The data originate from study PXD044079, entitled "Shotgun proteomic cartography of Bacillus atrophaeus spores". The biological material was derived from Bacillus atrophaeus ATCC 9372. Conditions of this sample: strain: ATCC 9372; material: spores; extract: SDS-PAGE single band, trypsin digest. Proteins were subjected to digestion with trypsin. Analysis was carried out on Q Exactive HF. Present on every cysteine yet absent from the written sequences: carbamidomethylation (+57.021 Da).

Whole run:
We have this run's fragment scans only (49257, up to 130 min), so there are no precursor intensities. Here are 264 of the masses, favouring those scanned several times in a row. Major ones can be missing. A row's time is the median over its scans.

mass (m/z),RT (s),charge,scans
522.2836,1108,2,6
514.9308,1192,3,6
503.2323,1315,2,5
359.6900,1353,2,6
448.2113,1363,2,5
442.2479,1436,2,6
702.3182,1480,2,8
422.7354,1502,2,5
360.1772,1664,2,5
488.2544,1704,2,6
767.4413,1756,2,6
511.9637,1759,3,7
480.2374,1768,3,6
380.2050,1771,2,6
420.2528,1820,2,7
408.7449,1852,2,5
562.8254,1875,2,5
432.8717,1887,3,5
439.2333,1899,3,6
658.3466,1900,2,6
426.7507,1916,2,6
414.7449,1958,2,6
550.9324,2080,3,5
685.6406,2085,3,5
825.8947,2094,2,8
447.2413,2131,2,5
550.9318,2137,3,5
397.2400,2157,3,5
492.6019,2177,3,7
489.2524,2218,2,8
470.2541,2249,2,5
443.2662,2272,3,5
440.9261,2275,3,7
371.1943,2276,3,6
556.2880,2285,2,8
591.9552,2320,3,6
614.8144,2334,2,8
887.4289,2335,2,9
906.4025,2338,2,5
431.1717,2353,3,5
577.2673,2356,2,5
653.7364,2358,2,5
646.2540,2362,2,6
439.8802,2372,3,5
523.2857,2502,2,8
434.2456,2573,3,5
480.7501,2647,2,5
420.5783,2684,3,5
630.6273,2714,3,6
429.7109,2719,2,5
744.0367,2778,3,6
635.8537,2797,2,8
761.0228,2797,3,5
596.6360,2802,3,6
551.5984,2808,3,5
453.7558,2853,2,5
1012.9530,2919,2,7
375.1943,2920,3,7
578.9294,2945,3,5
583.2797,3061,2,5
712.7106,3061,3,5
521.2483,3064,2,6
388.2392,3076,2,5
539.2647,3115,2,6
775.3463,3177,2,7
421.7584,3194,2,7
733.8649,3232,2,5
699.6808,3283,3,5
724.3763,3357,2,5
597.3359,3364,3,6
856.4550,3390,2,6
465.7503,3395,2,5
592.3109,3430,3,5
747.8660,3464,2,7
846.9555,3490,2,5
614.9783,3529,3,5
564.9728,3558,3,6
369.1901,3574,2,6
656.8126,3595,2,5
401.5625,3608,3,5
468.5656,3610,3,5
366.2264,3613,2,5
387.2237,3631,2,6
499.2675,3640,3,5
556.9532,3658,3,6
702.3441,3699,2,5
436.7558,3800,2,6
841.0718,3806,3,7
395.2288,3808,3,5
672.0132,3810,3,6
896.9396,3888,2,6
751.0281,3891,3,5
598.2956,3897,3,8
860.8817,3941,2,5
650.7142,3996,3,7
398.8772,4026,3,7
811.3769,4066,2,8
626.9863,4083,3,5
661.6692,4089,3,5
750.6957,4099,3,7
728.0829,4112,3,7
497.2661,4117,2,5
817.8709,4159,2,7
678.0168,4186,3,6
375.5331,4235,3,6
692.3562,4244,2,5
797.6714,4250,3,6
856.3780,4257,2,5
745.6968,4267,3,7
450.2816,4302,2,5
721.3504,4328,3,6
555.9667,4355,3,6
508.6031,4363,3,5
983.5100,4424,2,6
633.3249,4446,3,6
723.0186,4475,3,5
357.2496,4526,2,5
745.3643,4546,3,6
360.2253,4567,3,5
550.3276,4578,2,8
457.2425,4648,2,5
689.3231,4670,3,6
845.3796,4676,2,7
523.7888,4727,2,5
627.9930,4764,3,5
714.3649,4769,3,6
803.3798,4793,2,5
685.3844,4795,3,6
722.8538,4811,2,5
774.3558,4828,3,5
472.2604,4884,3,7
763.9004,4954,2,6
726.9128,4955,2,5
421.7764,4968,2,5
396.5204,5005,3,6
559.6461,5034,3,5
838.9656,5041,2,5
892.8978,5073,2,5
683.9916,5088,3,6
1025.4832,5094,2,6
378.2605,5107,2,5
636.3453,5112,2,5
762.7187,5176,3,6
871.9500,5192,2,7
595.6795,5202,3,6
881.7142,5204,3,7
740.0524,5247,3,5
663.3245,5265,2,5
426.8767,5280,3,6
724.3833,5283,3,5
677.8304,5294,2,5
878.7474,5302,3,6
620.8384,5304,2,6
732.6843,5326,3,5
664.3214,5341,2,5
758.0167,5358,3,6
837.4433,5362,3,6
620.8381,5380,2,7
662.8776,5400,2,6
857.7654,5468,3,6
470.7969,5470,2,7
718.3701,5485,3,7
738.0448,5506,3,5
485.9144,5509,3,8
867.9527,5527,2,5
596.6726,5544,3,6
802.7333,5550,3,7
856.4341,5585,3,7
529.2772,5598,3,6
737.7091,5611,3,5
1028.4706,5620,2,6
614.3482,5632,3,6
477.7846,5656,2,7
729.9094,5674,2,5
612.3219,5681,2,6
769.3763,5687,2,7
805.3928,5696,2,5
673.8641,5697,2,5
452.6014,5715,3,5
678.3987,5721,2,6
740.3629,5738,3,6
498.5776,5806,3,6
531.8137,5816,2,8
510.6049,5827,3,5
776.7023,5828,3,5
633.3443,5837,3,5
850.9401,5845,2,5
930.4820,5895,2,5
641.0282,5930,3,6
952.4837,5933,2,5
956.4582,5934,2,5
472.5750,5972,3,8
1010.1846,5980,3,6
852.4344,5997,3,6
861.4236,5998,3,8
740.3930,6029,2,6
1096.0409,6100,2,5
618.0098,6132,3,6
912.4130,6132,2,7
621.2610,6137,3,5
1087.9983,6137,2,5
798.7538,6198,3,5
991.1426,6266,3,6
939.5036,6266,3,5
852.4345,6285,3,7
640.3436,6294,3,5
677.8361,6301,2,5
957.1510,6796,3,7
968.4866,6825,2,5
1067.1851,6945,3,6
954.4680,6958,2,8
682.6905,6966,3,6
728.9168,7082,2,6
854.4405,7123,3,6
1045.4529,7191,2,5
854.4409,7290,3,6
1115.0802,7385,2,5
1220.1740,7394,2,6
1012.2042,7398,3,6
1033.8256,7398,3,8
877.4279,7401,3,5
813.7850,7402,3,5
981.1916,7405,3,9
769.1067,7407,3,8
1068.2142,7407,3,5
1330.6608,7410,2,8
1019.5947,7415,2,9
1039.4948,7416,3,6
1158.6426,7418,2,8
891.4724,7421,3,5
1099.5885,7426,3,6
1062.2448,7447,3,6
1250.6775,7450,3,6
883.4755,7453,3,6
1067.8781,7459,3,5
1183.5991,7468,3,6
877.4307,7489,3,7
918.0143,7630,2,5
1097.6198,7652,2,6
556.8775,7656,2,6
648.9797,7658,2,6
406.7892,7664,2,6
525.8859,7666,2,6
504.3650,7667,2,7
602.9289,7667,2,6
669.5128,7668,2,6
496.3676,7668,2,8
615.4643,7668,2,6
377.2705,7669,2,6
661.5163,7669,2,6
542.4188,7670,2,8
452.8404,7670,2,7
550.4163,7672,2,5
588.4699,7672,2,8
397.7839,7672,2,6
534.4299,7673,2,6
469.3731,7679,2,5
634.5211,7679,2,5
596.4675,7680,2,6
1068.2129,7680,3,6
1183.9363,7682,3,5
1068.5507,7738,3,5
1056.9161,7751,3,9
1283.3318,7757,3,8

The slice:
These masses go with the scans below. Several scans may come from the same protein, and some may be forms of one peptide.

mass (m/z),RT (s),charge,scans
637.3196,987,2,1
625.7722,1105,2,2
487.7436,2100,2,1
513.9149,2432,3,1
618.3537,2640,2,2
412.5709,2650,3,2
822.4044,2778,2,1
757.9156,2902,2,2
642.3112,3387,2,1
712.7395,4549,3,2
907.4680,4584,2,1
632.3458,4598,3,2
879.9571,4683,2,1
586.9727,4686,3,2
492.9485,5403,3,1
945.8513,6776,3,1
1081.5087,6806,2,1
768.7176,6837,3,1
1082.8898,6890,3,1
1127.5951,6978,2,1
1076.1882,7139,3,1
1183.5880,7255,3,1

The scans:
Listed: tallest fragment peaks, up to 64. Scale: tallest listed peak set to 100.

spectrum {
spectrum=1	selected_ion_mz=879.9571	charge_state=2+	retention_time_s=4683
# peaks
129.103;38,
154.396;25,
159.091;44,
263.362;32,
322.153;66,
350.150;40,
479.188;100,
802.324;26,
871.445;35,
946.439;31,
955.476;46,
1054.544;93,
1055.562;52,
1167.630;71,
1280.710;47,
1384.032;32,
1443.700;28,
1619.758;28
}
Possible identities:
1. WYELIVEHKDELGK (fairly high, 90%)
Protein: Aldehyde dehydrogenase (BATR1942_20665, A0ABN3ZJD4)
Peak identities: 479.188 b3, 1054.544 y9, 1167.630 y10, 322.153 a2, 1280.710 y11, 955.476 y8, 159.091 immonium W, 350.150 b2, 129.103 y1-H2O, 871.445 precursor-NH3^2

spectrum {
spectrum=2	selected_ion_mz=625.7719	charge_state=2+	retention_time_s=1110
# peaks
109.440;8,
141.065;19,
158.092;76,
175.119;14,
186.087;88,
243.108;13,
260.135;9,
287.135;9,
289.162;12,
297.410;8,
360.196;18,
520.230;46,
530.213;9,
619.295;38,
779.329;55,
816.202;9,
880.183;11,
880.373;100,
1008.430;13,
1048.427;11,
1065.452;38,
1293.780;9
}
Possible identities:
1. NAGQTCVCANR (high, 99%)
Protein: Aldehyde dehydrogenase (BATR1942_20665, A0ABN3ZJD4)
Peak identities: 880.373 y7, 186.087 b2, 158.092 a2, 779.329 y6, 520.230 y4, 619.295 y5, 1065.452 y9, 360.196 y3, 175.119 y1, 1008.430 y8, 243.108 b3, 289.162 y2, 1048.427 y9-NH3, 287.135 int(GQT)

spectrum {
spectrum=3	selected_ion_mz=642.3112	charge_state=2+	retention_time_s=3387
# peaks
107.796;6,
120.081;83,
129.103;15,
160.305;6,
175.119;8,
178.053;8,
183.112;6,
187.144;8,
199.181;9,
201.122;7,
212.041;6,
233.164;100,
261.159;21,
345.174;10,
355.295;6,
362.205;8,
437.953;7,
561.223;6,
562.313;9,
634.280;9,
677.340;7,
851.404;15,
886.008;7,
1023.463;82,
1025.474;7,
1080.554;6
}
Possible identities:
1. FLGDSSDSIQSK (fairly high, 90%)
Protein: ATP-binding teichoic acid transporter component (BATR1942_19690, A0ABN3ZIT1)
Peak identities: 233.164 a2, 120.081 immonium F, 1023.463 y10, 261.159 b2, 129.103 y1-H2O, 851.404 y8, 345.174 y3-NH3, 562.313 y5, 362.205 y3, 201.122 int(SI), 677.340 y6, 183.112 int(SI-H2O)

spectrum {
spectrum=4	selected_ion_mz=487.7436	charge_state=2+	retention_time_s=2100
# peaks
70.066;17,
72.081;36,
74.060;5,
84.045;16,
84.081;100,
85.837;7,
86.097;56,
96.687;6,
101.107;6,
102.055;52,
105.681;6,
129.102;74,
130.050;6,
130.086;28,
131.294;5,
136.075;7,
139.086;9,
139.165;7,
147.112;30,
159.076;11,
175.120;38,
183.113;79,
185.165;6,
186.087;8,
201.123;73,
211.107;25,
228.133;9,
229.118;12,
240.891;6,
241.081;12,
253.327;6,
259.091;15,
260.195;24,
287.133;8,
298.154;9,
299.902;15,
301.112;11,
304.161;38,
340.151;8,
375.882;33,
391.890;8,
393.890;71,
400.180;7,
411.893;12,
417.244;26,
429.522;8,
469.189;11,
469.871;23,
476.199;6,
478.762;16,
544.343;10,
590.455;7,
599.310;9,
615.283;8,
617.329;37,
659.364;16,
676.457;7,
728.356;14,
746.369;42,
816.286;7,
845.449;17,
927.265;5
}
Possible identities:
1. EVEEAIER (high, 99%)
Protein: Aldehyde dehydrogenase (BATR1942_20665, A0ABN3ZJD4)
Peak identities: 201.123 a2, 86.097 immonium L/I, 102.055 a1, 746.369 y6, 175.120 y1, 304.161 y2, 617.329 y5, 72.081 immonium V, 417.244 y3, 211.107 b2-H2O, 845.449 y7, 84.045 immonium E-H2O, 728.356 y6-H2O, 229.118 b2, 469.189 b4-H2O, 599.310 y5-H2O, 287.133 y2-NH3, 340.151 b3-H2O

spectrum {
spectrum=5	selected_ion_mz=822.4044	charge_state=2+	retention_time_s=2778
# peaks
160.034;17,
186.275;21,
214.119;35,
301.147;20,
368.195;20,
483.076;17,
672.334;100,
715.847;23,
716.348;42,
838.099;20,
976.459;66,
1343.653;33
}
Possible identities:
1. VNSPGGGVYESAEIHK (low, 60%)
Protein: Signal peptide peptidase (BATR1942_12500, A0ABM5M090), if the peptide is right
Peak identities: 672.334 y13^2, 976.459 y8, 214.119 b2, 1343.653 y13, 715.847 y14^2, 301.147 b3

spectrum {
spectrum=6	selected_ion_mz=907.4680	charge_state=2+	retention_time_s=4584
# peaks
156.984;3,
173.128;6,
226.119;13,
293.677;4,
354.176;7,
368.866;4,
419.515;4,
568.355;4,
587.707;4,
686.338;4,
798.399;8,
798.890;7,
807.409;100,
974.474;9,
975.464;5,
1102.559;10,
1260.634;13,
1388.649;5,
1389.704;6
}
Possible identities:
1. SIPQQSAKEVEEAIER (fairly high, 90%)
Protein: Aldehyde dehydrogenase (BATR1942_20665, A0ABN3ZJD4)
Peak identities: 807.409 y14^2, 1260.634 y11, 226.119 int(PQ), 1102.559 y9, 974.474 y8, 798.399 y14-H2O^2, 354.176 int(PQQ), 798.890 y14-NH3^2, 173.128 a2, 686.338 y12-NH3^2

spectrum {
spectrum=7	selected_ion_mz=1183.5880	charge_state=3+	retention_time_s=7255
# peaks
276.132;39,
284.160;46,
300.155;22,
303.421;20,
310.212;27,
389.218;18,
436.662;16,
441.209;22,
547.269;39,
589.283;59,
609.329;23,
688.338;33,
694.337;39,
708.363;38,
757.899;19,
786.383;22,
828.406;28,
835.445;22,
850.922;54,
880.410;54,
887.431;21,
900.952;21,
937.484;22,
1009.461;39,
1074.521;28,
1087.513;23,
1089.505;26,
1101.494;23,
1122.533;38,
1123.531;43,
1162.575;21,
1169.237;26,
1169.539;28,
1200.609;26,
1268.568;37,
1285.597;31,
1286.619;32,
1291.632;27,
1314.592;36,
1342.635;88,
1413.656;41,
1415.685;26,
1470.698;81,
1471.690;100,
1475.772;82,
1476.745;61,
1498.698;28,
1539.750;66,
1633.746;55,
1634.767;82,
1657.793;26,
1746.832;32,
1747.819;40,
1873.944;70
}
Possible identities:
1. LITAENGKPYQEAVGEVLYGAGYIEWFAEEAK selected as M+3 (fairly high, 85%)
2. LITAEN[Deamidated]GKPYQEAVGEVLYGAGYIEWFAEEAK selected as M+2 (very low, 5%)
The extra dalton could be deamidation or an isotope peak.
Protein: Aldehyde dehydrogenase (BATR1942_20665, A0ABN3ZJD4)
Peak identities under the best match: 1471.690 y13 M+1, 1342.635 y11, 1470.698 y13, 1633.746 y14, 880.410 y7, 850.922 b16^2, 1123.531 y9 M+1, 1413.656 y12, 547.269 y5, 1009.461 y8, 694.337 y6, 1122.533 y9, 708.363 b13^2, 1268.568 y10-NH3, 1746.832 y15, 1285.597 y10, 310.212 b3-H2O, 1415.685 y25-NH3^2, 300.155 int(EAV), 757.899 b14^2, 389.218 int(KPY)

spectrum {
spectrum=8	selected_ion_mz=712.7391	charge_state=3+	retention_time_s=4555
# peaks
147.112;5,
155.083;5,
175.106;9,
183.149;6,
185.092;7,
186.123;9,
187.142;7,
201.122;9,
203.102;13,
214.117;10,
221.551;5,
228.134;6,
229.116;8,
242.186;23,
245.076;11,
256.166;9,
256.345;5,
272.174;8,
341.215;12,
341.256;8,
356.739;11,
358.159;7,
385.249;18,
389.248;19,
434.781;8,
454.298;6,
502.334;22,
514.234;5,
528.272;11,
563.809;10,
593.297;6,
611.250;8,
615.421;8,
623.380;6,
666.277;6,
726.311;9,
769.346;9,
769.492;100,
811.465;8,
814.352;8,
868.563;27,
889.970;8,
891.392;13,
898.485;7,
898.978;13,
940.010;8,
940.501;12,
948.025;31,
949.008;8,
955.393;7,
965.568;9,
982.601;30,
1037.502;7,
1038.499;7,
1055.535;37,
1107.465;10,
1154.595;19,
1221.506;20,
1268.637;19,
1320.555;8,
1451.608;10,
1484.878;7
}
Possible identities:
1. LKVGNGLEEDVNVGPIINKK (high, 99%)
Protein: Aldehyde dehydrogenase (BATR1942_20665, A0ABN3ZJD4)
Peak identities: 769.492 y7, 1055.535 b10, 948.025 y18^2, 982.601 y9, 868.563 y8, 242.186 b2, 502.334 y4, 1154.595 b11, 1268.637 b12, 389.248 y3, 385.249 y7^2, 940.501 b9, 341.215 int(IIN), 245.076 int(ED), 528.272 b10^2, 356.739 y6^2, 214.117 int(VN), 186.123 int(VN-CO), 965.568 y9-NH3, 434.781 y8^2, 341.256 b3, 889.970 y17-NH3^2, 615.421 y5, 811.465 b8, 1038.499 b10-NH3, 898.485 y17^2, 228.134 int(IN), 147.112 y1, 155.083 int(GP)
Likely co-fragmented peptide: TTGADEIMVNSETFEHSDR/3 at m/z 713.65, with 203.102 b2, 514.234 y4, 891.392 y7, 1107.465 y9, 1221.506 y10

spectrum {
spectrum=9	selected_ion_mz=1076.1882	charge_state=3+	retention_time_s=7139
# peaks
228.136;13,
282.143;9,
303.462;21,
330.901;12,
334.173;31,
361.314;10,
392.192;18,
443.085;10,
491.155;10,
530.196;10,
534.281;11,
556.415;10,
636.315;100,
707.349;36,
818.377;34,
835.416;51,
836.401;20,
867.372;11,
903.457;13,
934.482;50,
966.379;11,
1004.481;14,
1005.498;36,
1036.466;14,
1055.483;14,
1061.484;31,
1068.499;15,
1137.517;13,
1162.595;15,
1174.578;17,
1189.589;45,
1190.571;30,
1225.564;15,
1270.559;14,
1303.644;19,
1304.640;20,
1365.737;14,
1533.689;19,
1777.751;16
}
Possible identities:
1. GIYISENLDYGIIGWNDGGPSAVQAPFGGMK (fairly high, 90%)
Protein: Aldehyde dehydrogenase (BATR1942_20665, A0ABN3ZJD4)
Peak identities: 636.315 y6, 835.416 y8, 934.482 y9, 1189.589 y12, 707.349 y7, 1005.498 b9, 818.377 y8-NH3, 334.173 b3, 1304.640 y14 M+1, 1303.644 y14, 392.192 y4, 1225.564 b11, 534.281 b5

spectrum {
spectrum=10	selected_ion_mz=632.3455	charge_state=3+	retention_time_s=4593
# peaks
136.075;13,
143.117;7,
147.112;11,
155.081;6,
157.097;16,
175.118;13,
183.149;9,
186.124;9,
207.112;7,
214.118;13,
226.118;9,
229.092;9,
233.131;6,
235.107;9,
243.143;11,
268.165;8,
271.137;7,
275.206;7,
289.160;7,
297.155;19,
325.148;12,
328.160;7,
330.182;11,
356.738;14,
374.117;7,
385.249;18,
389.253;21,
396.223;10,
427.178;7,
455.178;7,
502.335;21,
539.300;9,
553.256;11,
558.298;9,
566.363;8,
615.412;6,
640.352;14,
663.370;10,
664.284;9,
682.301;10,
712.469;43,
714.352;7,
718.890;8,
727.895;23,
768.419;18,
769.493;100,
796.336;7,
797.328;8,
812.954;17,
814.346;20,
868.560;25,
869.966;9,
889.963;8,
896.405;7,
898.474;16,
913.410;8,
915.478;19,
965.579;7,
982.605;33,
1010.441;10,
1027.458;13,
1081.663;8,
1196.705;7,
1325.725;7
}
Relative to scan 8, the neutral mass is about 241.18 Da lighter. Shared peaks include that scan's y4, y5, y6^2, y7, y7^2, y8, y9 and y17^2. Shifted by that mass: scan 8's b10 to 814.346 (b8 here), b11 to 913.410 (b9 here), b12 to 1027.458 (b10 here).
Possible identities:
1. VGNGLEEDVNVGPIINKK (high, 99%)
Protein: Aldehyde dehydrogenase (BATR1942_20665, A0ABN3ZJD4)
Peak identities: 769.493 y7, 712.469 y6, 982.605 y9, 868.560 y8, 727.895 y13^2, 389.253 y3, 502.335 y4, 814.346 b8, 385.249 y7^2, 812.954 y15^2, 898.474 y17^2, 157.097 b2, 356.738 y6^2, 1027.458 b10, 214.118 int(VN), 553.256 b6-NH3, 243.143 a3, 147.112 y1, 682.301 b7-NH3, 1010.441 b10-NH3, 663.370 y12^2, 869.966 y16^2, 229.092 int(GNG), 186.124 int(VN-CO), 718.890 y13-H2O^2, 797.328 b8-NH3, 268.165 int(GPI), 566.363 int(PIINK), 913.410 b9, 1081.663 y10, 889.963 y17-NH3^2, 796.336 b8-H2O, 1325.725 y12, 271.137 b3, 328.160 b4, 374.117 int(EED), 1196.705 y11, 275.206 y2, 965.579 y9-NH3, 896.405 b9-NH3, 615.412 y5, 155.081 int(GP)

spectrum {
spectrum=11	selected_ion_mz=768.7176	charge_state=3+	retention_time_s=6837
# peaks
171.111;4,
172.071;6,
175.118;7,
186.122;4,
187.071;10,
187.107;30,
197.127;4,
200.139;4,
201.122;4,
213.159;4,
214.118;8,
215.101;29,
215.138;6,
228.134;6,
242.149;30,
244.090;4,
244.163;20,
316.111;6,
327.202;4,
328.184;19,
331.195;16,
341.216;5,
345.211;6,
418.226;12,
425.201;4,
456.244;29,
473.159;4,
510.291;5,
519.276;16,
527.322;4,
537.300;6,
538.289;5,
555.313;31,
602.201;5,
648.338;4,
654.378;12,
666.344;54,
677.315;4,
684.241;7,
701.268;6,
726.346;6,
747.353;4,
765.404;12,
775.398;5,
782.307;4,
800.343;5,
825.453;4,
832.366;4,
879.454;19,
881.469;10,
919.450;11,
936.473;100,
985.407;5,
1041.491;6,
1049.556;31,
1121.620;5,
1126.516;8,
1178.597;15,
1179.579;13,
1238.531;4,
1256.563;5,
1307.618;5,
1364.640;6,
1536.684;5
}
Possible identities:
1. DVLQVVNGDGEEIGNVFTSSPK (high, 99%)
Protein: Aldehyde dehydrogenase (BATR1942_20665, A0ABN3ZJD4)
Peak identities: 936.473 y9, 666.344 y6, 1049.556 y10, 555.313 b5, 242.149 int(LQ), 187.107 a2, 215.101 b2, 456.244 b4, 244.163 y2, 328.184 b3, 879.454 y8, 519.276 y5, 331.195 y3, 1178.597 y11, 654.378 b6, 418.226 y4, 765.404 y7, 919.450 y9-NH3, 187.071 int(GE), 1126.516 b11, 214.118 int(VN), 228.134 int(QV), 172.071 int(NG), 1364.640 y13, 537.300 b5-H2O, 316.111 int(GEE), 341.216 int(VLQ), 1536.684 y15, 538.289 b5-NH3, 1238.531 b12-NH3, 213.159 int(VL), 171.111 int(IG), 825.453 b8, 186.122 int(VN-CO), 327.202 int(QVV), 200.139 int(QV-CO), 648.338 y6-H2O

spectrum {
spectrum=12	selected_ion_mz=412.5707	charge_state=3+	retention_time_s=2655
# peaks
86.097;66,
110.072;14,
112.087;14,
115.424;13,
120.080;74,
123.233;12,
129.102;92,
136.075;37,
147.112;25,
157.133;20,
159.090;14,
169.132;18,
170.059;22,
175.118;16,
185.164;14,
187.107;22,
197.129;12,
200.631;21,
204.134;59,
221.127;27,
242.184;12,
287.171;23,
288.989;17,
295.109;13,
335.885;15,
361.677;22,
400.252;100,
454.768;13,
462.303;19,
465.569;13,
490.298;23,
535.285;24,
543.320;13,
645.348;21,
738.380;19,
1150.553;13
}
Possible identities:
1. KITFTGSTPVGK (high, 99%)
Protein: Aldehyde dehydrogenase (BATR1942_20665, A0ABN3ZJD4)
Peak identities: 400.252 y4, 129.102 y1-H2O, 120.080 immonium F, 86.097 immonium L/I, 204.134 y2, 147.112 y1, 287.171 b5-H2O^2, 490.298 b4, 187.107 y2-NH3, 645.348 y7, 200.631 y4^2, 462.303 a4, 242.184 b2

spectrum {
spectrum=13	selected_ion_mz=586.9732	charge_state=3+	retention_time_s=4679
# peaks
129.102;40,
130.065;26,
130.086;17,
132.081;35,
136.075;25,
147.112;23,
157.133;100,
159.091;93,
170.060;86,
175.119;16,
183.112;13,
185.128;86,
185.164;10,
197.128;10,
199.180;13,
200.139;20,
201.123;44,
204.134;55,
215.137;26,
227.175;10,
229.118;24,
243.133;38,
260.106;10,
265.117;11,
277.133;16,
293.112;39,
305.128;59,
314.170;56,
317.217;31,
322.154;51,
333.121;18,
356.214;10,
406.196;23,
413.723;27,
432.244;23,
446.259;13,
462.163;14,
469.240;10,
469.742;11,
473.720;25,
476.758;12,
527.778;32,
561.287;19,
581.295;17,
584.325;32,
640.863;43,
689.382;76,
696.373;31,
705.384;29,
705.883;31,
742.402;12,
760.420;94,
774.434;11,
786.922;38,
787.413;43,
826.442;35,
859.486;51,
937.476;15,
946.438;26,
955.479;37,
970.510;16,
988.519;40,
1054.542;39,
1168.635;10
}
Possible identities:
1. WYELIVEHKDELGK (high, 99%)
Protein: Aldehyde dehydrogenase (BATR1942_20665, A0ABN3ZJD4)
Peak identities: 159.091 immonium W, 689.382 y6, 204.134 y2, 322.154 a2, 640.863 y11^2, 129.102 y1-H2O, 1054.542 y9, 786.922 y13^2, 955.479 y8, 826.442 y7, 584.325 y10^2, 527.778 y9^2, 696.373 y12-H2O^2, 317.217 y3, 705.883 y12^2 M+1, 705.384 y12^2, 413.723 y7^2, 136.075 immonium Y, 147.112 y1, 406.196 int(YEL), 561.287 y5, 130.086 y1-NH3, 581.295 precursor-NH3^3, 937.476 y8-H2O, 446.259 y4, 469.742 y8-H2O^2 M+1, 469.240 y8-H2O^2, 356.214 int(ELI)
Likely co-fragmented peptide: ALEVATGVDLGK/2 at m/z 586.83, with 185.128 b2, 314.170 b3, 432.244 y4, 760.420 y8, 859.486 y9

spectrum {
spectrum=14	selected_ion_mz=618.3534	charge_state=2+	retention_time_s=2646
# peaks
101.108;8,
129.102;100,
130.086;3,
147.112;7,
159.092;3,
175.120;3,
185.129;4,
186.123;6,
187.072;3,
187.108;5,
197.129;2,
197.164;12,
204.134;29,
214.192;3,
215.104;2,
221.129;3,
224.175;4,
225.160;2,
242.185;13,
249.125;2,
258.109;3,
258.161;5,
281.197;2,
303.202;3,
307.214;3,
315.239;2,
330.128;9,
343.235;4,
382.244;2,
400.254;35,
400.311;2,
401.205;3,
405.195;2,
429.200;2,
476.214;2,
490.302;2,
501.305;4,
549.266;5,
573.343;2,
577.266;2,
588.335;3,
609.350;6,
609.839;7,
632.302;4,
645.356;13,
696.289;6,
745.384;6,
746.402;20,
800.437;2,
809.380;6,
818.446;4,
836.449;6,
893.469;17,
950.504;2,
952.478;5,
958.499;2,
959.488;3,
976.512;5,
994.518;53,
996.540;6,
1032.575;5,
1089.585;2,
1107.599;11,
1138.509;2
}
The same neutral mass as scan 12, at another charge and at about the same time. Shared peaks include that scan's b2, b4, y1, y2, y4 and y7.
Possible identities:
1. KITFTGSTPVGK (high, 99%)
Protein: Aldehyde dehydrogenase (BATR1942_20665, A0ABN3ZJD4)
Peak identities: 129.102 y1-H2O, 994.518 y10, 400.254 y4, 204.134 y2, 746.402 y8, 893.469 y9, 242.185 b2, 645.356 y7, 1107.599 y11, 101.108 a1, 147.112 y1, 609.839 precursor-NH3^2, 836.449 b8, 609.350 precursor-H2O^2, 186.123 y2-H2O, 187.108 y2-NH3, 1032.575 b10, 976.512 y10-H2O, 501.305 y5, 224.175 b2-H2O, 818.446 b8-H2O, 343.235 b3, 130.086 y1-NH3, 588.335 y6, 303.202 y3, 221.129 int(TF-CO), 214.192 a2, 382.244 y4-H2O, 225.160 b2-NH3, 249.125 int(TF), 315.239 a3, 197.129 int(PV), 490.302 b4, 1089.585 b11, 573.343 b5-H2O
Likely co-fragmented peptide: VDDVIM[Oxidation]TSGER/2 at m/z 619.29, with 175.120 y1, 215.104 b2, 330.128 b3, 429.200 b4, 809.380 y7, 1138.509 y10

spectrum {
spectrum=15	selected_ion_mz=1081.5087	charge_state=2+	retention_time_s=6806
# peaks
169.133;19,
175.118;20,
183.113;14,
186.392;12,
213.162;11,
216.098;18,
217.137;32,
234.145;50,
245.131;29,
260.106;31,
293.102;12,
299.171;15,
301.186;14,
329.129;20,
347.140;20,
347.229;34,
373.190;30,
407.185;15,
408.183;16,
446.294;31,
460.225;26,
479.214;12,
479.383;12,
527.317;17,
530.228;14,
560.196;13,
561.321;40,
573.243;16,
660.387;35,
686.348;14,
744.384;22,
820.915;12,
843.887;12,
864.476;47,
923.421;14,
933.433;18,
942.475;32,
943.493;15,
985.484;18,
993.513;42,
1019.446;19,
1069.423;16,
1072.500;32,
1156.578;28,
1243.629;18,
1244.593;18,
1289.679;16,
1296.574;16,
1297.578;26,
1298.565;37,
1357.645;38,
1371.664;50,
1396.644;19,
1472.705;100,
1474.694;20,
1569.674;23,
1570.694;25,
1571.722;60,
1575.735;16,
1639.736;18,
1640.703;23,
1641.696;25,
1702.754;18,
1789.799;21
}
Possible identities:
1. IMQSMVDNSYEGFVDVISK (high, 99%)
Protein: Signal peptide peptidase (BATR1942_12500, A0ABM5M090)
Peak identities: 1472.705 y13, 234.145 y2, 864.476 y8, 993.513 y9, 561.321 y5, 1357.645 y12, 1298.565 b11, 660.387 y6, 347.229 y3, 1072.500 precursor-H2O^2, 217.137 a2, 260.106 int(MQ), 446.294 y4, 373.190 b3, 245.131 b2, 1156.578 y10, 460.225 b4, 1789.799 y16, 347.140 int(MQS), 329.129 int(MQS-H2O), 1243.629 y11, 216.098 int(QS), 573.243 b5-H2O

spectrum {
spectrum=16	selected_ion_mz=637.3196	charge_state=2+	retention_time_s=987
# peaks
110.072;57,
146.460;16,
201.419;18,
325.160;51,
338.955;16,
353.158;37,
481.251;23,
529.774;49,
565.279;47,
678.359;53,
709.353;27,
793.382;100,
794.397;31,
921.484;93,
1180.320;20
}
Possible identities:
1. SGAHKDIMSATR (fairly high, 90%)
Protein: Signal peptide peptidase (BATR1942_12500, A0ABM5M090)
Peak identities: 793.382 y7, 921.484 y8, 110.072 immonium H, 678.359 y6, 325.160 a4, 529.774 y9^2, 565.279 y5, 353.158 b4, 709.353 b7, 481.251 b5

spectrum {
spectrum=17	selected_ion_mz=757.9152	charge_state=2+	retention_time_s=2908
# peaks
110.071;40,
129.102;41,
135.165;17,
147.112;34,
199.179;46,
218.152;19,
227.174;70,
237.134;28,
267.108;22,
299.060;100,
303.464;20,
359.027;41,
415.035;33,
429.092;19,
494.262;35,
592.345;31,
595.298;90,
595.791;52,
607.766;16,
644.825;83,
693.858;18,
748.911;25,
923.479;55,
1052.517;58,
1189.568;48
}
Possible identities:
1. LIVHESVKDEFAK (high, 99%)
Protein: Aldehyde dehydrogenase (BATR1942_20665, A0ABN3ZJD4)
Peak identities: 595.298 y10^2, 644.825 y11^2, 227.174 b2, 1052.517 y9, 923.479 y8, 1189.568 y10, 199.179 a2, 129.102 y1-H2O, 110.071 immonium H, 494.262 y4, 147.112 y1, 592.345 b5, 237.134 int(VH), 748.911 precursor-H2O^2, 267.108 int(HE), 218.152 y2

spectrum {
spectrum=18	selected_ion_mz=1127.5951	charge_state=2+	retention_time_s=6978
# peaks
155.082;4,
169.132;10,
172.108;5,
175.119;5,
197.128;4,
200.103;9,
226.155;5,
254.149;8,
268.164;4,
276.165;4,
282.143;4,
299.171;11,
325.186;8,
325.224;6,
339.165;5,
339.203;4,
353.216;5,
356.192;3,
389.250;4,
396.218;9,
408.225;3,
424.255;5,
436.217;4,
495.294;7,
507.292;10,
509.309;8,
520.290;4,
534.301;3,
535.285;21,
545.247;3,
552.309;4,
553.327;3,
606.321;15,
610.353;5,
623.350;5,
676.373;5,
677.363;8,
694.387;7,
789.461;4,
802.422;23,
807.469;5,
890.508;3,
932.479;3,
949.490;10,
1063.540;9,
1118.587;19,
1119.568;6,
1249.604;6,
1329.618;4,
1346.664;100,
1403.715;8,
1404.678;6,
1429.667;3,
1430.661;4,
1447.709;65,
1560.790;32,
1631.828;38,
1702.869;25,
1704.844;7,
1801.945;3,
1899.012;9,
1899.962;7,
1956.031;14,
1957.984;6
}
Possible identities:
1. QAVGPVAAITPWNFPNAMITR (high, 99%)
Protein: Aldehyde dehydrogenase (BATR1942_20665, A0ABN3ZJD4)
Peak identities: 1346.664 y11, 1447.709 y12, 1631.828 y14, 1560.790 y13, 1702.869 y15, 802.422 y7, 535.285 b6-NH3, 1118.587 precursor-H2O^2, 606.321 b7-NH3, 299.171 b3, 949.490 y8, 169.132 int(PV-CO), 200.103 b2, 1063.540 y9, 325.186 int(AVGP), 254.149 int(VGP), 677.363 b8-NH3, 694.387 b8, 1249.604 y10, 807.469 b9, 175.119 y1, 676.373 b8-H2O, 353.216 int(VGPV), 623.350 b7, 172.108 a2, 339.165 b4-NH3, 197.128 int(PV), 389.250 y3, 268.164 int(PVA), 155.082 int(GP), 436.217 b5-NH3, 520.290 y4, 339.203 int(PVAA), 552.309 b6, 789.461 b9-H2O, 282.143 b3-NH3, 276.165 y2, 890.508 b10-H2O, 1801.945 y16, 545.247 int(PWNF), 534.301 b6-H2O, 356.192 b4

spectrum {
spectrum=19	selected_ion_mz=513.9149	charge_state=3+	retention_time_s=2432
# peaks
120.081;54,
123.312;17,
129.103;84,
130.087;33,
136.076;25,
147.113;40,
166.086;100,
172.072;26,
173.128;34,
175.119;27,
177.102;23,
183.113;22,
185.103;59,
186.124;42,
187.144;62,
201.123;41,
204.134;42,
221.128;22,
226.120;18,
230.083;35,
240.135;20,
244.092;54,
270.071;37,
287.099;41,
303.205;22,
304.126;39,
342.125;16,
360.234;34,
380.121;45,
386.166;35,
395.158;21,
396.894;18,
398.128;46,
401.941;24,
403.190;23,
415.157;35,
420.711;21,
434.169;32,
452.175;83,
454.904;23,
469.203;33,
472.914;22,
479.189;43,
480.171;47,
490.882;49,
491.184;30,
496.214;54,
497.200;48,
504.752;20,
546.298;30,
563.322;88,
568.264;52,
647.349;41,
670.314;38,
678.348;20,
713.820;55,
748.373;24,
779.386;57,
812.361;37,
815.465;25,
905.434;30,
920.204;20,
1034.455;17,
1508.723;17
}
Possible identities:
1. LSGFTEEETADGRK (high, 99%)
Protein: ATP-binding teichoic acid transporter component (BATR1942_19690, A0ABN3ZIT1)
Peak identities: 129.103 y1-H2O, 713.820 y13^2, 244.092 int(ADG), 120.081 immonium F, 568.264 y10^2, 201.123 b2, 647.349 y6, 147.113 y1, 670.314 y12^2, 173.128 a2, 360.234 y3, 130.087 y1-NH3, 905.434 y8, 546.298 y5, 183.113 b2-H2O, 240.135 b3-H2O

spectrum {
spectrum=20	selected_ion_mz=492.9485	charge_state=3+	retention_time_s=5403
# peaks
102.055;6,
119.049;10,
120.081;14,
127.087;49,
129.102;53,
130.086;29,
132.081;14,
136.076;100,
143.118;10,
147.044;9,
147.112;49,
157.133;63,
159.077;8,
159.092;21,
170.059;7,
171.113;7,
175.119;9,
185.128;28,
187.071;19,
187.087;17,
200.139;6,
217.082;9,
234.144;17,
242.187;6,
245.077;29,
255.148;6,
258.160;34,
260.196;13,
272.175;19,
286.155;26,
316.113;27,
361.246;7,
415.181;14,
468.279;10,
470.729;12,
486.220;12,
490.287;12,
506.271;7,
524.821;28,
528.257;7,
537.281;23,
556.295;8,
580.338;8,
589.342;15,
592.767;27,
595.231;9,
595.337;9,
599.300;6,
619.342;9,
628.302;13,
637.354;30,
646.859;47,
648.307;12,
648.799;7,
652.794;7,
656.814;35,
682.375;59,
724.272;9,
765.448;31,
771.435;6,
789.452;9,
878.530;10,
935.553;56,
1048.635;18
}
Possible identities:
1. LADELGIKFETIK (high, 99%)
Protein: Signal peptide peptidase (BATR1942_12500, A0ABM5M090)
Peak identities: 157.133 a2, 682.375 y12^2, 935.553 y8, 129.102 y1-H2O, 147.112 y1, 646.859 y11^2, 765.448 y6, 637.354 y5, 245.077 int(DE), 130.086 y1-NH3, 524.821 y9^2, 185.128 b2, 316.113 int(ADE), 187.071 int(AD), 1048.635 y9, 589.342 y10^2, 120.081 immonium F, 415.181 int(DELG), 260.196 y2, 490.287 y4, 468.279 y8^2, 878.530 y7, 143.118 int(LG-CO), 619.342 y5-H2O, 217.082 int(DE-CO), 159.077 int(AD-CO), 580.338 y10-H2O^2, 361.246 y3, 171.113 int(LG), 242.187 y2-H2O, 599.300 b6, 102.055 immonium E

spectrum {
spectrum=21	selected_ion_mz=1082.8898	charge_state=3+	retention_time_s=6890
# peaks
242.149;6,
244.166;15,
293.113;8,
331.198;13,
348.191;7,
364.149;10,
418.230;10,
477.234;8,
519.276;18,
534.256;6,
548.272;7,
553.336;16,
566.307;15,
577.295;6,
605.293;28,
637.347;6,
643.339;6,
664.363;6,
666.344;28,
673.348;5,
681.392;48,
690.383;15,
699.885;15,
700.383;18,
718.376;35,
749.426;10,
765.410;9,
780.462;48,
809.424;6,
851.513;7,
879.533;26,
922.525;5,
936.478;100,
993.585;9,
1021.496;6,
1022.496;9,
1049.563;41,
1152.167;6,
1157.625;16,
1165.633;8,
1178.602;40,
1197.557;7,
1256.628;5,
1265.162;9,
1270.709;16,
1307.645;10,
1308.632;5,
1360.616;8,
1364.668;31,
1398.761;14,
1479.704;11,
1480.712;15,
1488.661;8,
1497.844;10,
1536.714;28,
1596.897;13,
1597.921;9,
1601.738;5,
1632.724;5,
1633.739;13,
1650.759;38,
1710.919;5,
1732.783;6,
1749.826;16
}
Compared with scan 11, this peptide measures about 942.52 Da heavier. Recurring here: scan 11's y5, y6, y7, y9, y10, y11, y13 and y15. Moved by the same mass: scan 11's b2 to 1157.625 (b11 here), b3 to 1270.709 (b12 here), b4 to 1398.761 (b13 here), b5 to 1497.844 (b14 here), b6 to 1596.897 (b15 here).
Possible identities:
1. LAYEAGIPKDVLQVVNGDGEEIGNVFTSSPK (high, 99%)
Protein: Aldehyde dehydrogenase (BATR1942_20665, A0ABN3ZJD4)
Peak identities: 936.478 y9, 681.392 int(PKDVLQ), 1049.563 y10, 1178.602 y11, 1650.759 y16, 718.376 b7, 1364.668 y13, 666.344 y6, 605.293 b6, 1536.714 y15, 519.276 y5, 700.383 b13^2 M+1, 1749.826 y17, 553.336 int(PKDVL), 1270.709 b12, 1157.625 b11, 699.885 b13^2, 1480.712 y14 M+1, 244.166 y2, 690.383 a7, 1398.761 b13, 1633.739 y16-NH3, 1596.897 b15, 331.198 y3, 1479.704 y14, 418.230 y4, 1497.844 b14, 749.426 b14^2, 364.149 int(AYE), 1307.645 y12, 765.410 y7, 477.234 b4, 293.113 int(YE), 548.272 b5, 348.191 b3, 242.149 int(LQ), 577.295 a6, 1256.628 y24-NH3^2

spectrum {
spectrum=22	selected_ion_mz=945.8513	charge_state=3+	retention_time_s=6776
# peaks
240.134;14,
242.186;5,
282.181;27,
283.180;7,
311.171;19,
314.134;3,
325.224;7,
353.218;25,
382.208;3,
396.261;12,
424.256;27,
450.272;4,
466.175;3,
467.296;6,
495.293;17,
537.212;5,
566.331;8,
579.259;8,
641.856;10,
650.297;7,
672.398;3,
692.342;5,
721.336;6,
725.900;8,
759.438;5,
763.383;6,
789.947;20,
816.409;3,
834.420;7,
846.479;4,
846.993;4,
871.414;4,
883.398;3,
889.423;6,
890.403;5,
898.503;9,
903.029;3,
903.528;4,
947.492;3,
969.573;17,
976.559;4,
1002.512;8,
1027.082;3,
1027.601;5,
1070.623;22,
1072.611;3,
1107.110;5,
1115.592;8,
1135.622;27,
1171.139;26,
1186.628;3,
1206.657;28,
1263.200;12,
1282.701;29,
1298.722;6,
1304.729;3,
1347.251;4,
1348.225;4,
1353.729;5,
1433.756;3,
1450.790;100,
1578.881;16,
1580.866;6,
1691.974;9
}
Possible identities:
1. AAPALAAGCTFIIKPAPDTPLSALELAR (high, 99%)
Protein: Aldehyde dehydrogenase (BATR1942_20665, A0ABN3ZJD4)
Peak identities: 1450.790 y14, 1282.701 y12, 1206.657 y23^2, 1135.622 y21^2, 282.181 int(PAL), 424.256 b5, 1171.139 y22^2, 353.218 int(APAL), 1070.623 y10, 789.947 y15^2, 311.171 b4, 969.573 y9, 495.293 b6, 1578.881 y15, 240.134 b3, 396.261 a5, 1263.200 y24^2, 641.856 y12^2, 1691.974 y16, 725.900 y14^2, 566.331 b7, 467.296 a6, 1298.722 y25^2, 759.438 y7, 1107.110 y20^2, 242.186 int(IK), 1353.729 y13, 846.479 y16^2, 976.559 y18^2, 1347.251 y26^2, 903.528 y17^2 M+1, 466.175 int(GCTF), 903.029 y17^2, 672.398 y6, 1027.082 y19^2, 1433.756 y14-NH3, 314.134 int(PDT)

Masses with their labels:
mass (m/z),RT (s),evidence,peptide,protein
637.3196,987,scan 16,SGAHKDIMSATR,Signal peptide peptidase (A0ABM5M090)
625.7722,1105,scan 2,NAGQTCVCANR,Aldehyde dehydrogenase (A0ABN3ZJD4)
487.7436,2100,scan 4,EVEEAIER,Aldehyde dehydrogenase (A0ABN3ZJD4)
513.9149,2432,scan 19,LSGFTEEETADGRK,ATP-binding teichoic acid transporter component (A0ABN3ZIT1)
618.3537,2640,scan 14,KITFTGSTPVGK,Aldehyde dehydrogenase (A0ABN3ZJD4)
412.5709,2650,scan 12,KITFTGSTPVGK,Aldehyde dehydrogenase (A0ABN3ZJD4)
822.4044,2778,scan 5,VNSPGGGVYESAEIHK (uncertain),"Signal peptide peptidase (A0ABM5M090), if the peptide is right"
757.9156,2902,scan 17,LIVHESVKDEFAK,Aldehyde dehydrogenase (A0ABN3ZJD4)
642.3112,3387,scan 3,FLGDSSDSIQSK,ATP-binding teichoic acid transporter component (A0ABN3ZIT1)
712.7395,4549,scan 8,LKVGNGLEEDVNVGPIINKK,Aldehyde dehydrogenase (A0ABN3ZJD4)
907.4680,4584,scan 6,SIPQQSAKEVEEAIER,Aldehyde dehydrogenase (A0ABN3ZJD4)
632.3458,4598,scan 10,VGNGLEEDVNVGPIINKK,Aldehyde dehydrogenase (A0ABN3ZJD4)
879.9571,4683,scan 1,WYELIVEHKDELGK,Aldehyde dehydrogenase (A0ABN3ZJD4)
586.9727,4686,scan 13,WYELIVEHKDELGK,Aldehyde dehydrogenase (A0ABN3ZJD4)
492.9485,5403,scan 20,LADELGIKFETIK,Signal peptide peptidase (A0ABM5M090)
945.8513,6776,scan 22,AAPALAAGCTFIIKPAPDTPLSALELAR,Aldehyde dehydrogenase (A0ABN3ZJD4)
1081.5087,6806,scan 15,IMQSMVDNSYEGFVDVISK,Signal peptide peptidase (A0ABM5M090)
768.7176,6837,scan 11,DVLQVVNGDGEEIGNVFTSSPK,Aldehyde dehydrogenase (A0ABN3ZJD4)
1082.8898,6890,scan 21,LAYEAGIPKDVLQVVNGDGEEIGNVFTSSPK,Aldehyde dehydrogenase (A0ABN3ZJD4)
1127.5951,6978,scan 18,QAVGPVAAITPWNFPNAMITR,Aldehyde dehydrogenase (A0ABN3ZJD4)
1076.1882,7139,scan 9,GIYISENLDYGIIGWNDGGPSAVQAPFGGMK,Aldehyde dehydrogenase (A0ABN3ZJD4)
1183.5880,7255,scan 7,LITAENGKPYQEAVGEVLYGAGYIEWFAEEAK selected as M+3,Aldehyde dehydrogenase (A0ABN3ZJD4)

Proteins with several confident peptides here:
- Scans 1, 2, 4, 6, 7, 8, 9, 10, 11, 12, 13, 14, 17, 18, 21 and 22: 14 peptides of Aldehyde dehydrogenase (BATR1942_20665, A0ABN3ZJD4). These scans cover residues 18-33, 56-101, 122-142, 144-202, 205-216, 261-284, 293-312 and 406-436 of its 462 residues.
- Scans 3 and 19: 2 peptides of ATP-binding teichoic acid transporter component (BATR1942_19690, A0ABN3ZIT1). These scans cover residues 429-454 of its 527 residues.
- Scans 15, 16 and 20: 3 peptides of Signal peptide peptidase (BATR1942_12500, A0ABM5M090). These scans cover residues 181-205 and 214-232 of its 334 residues. Scan 5 may belong here too.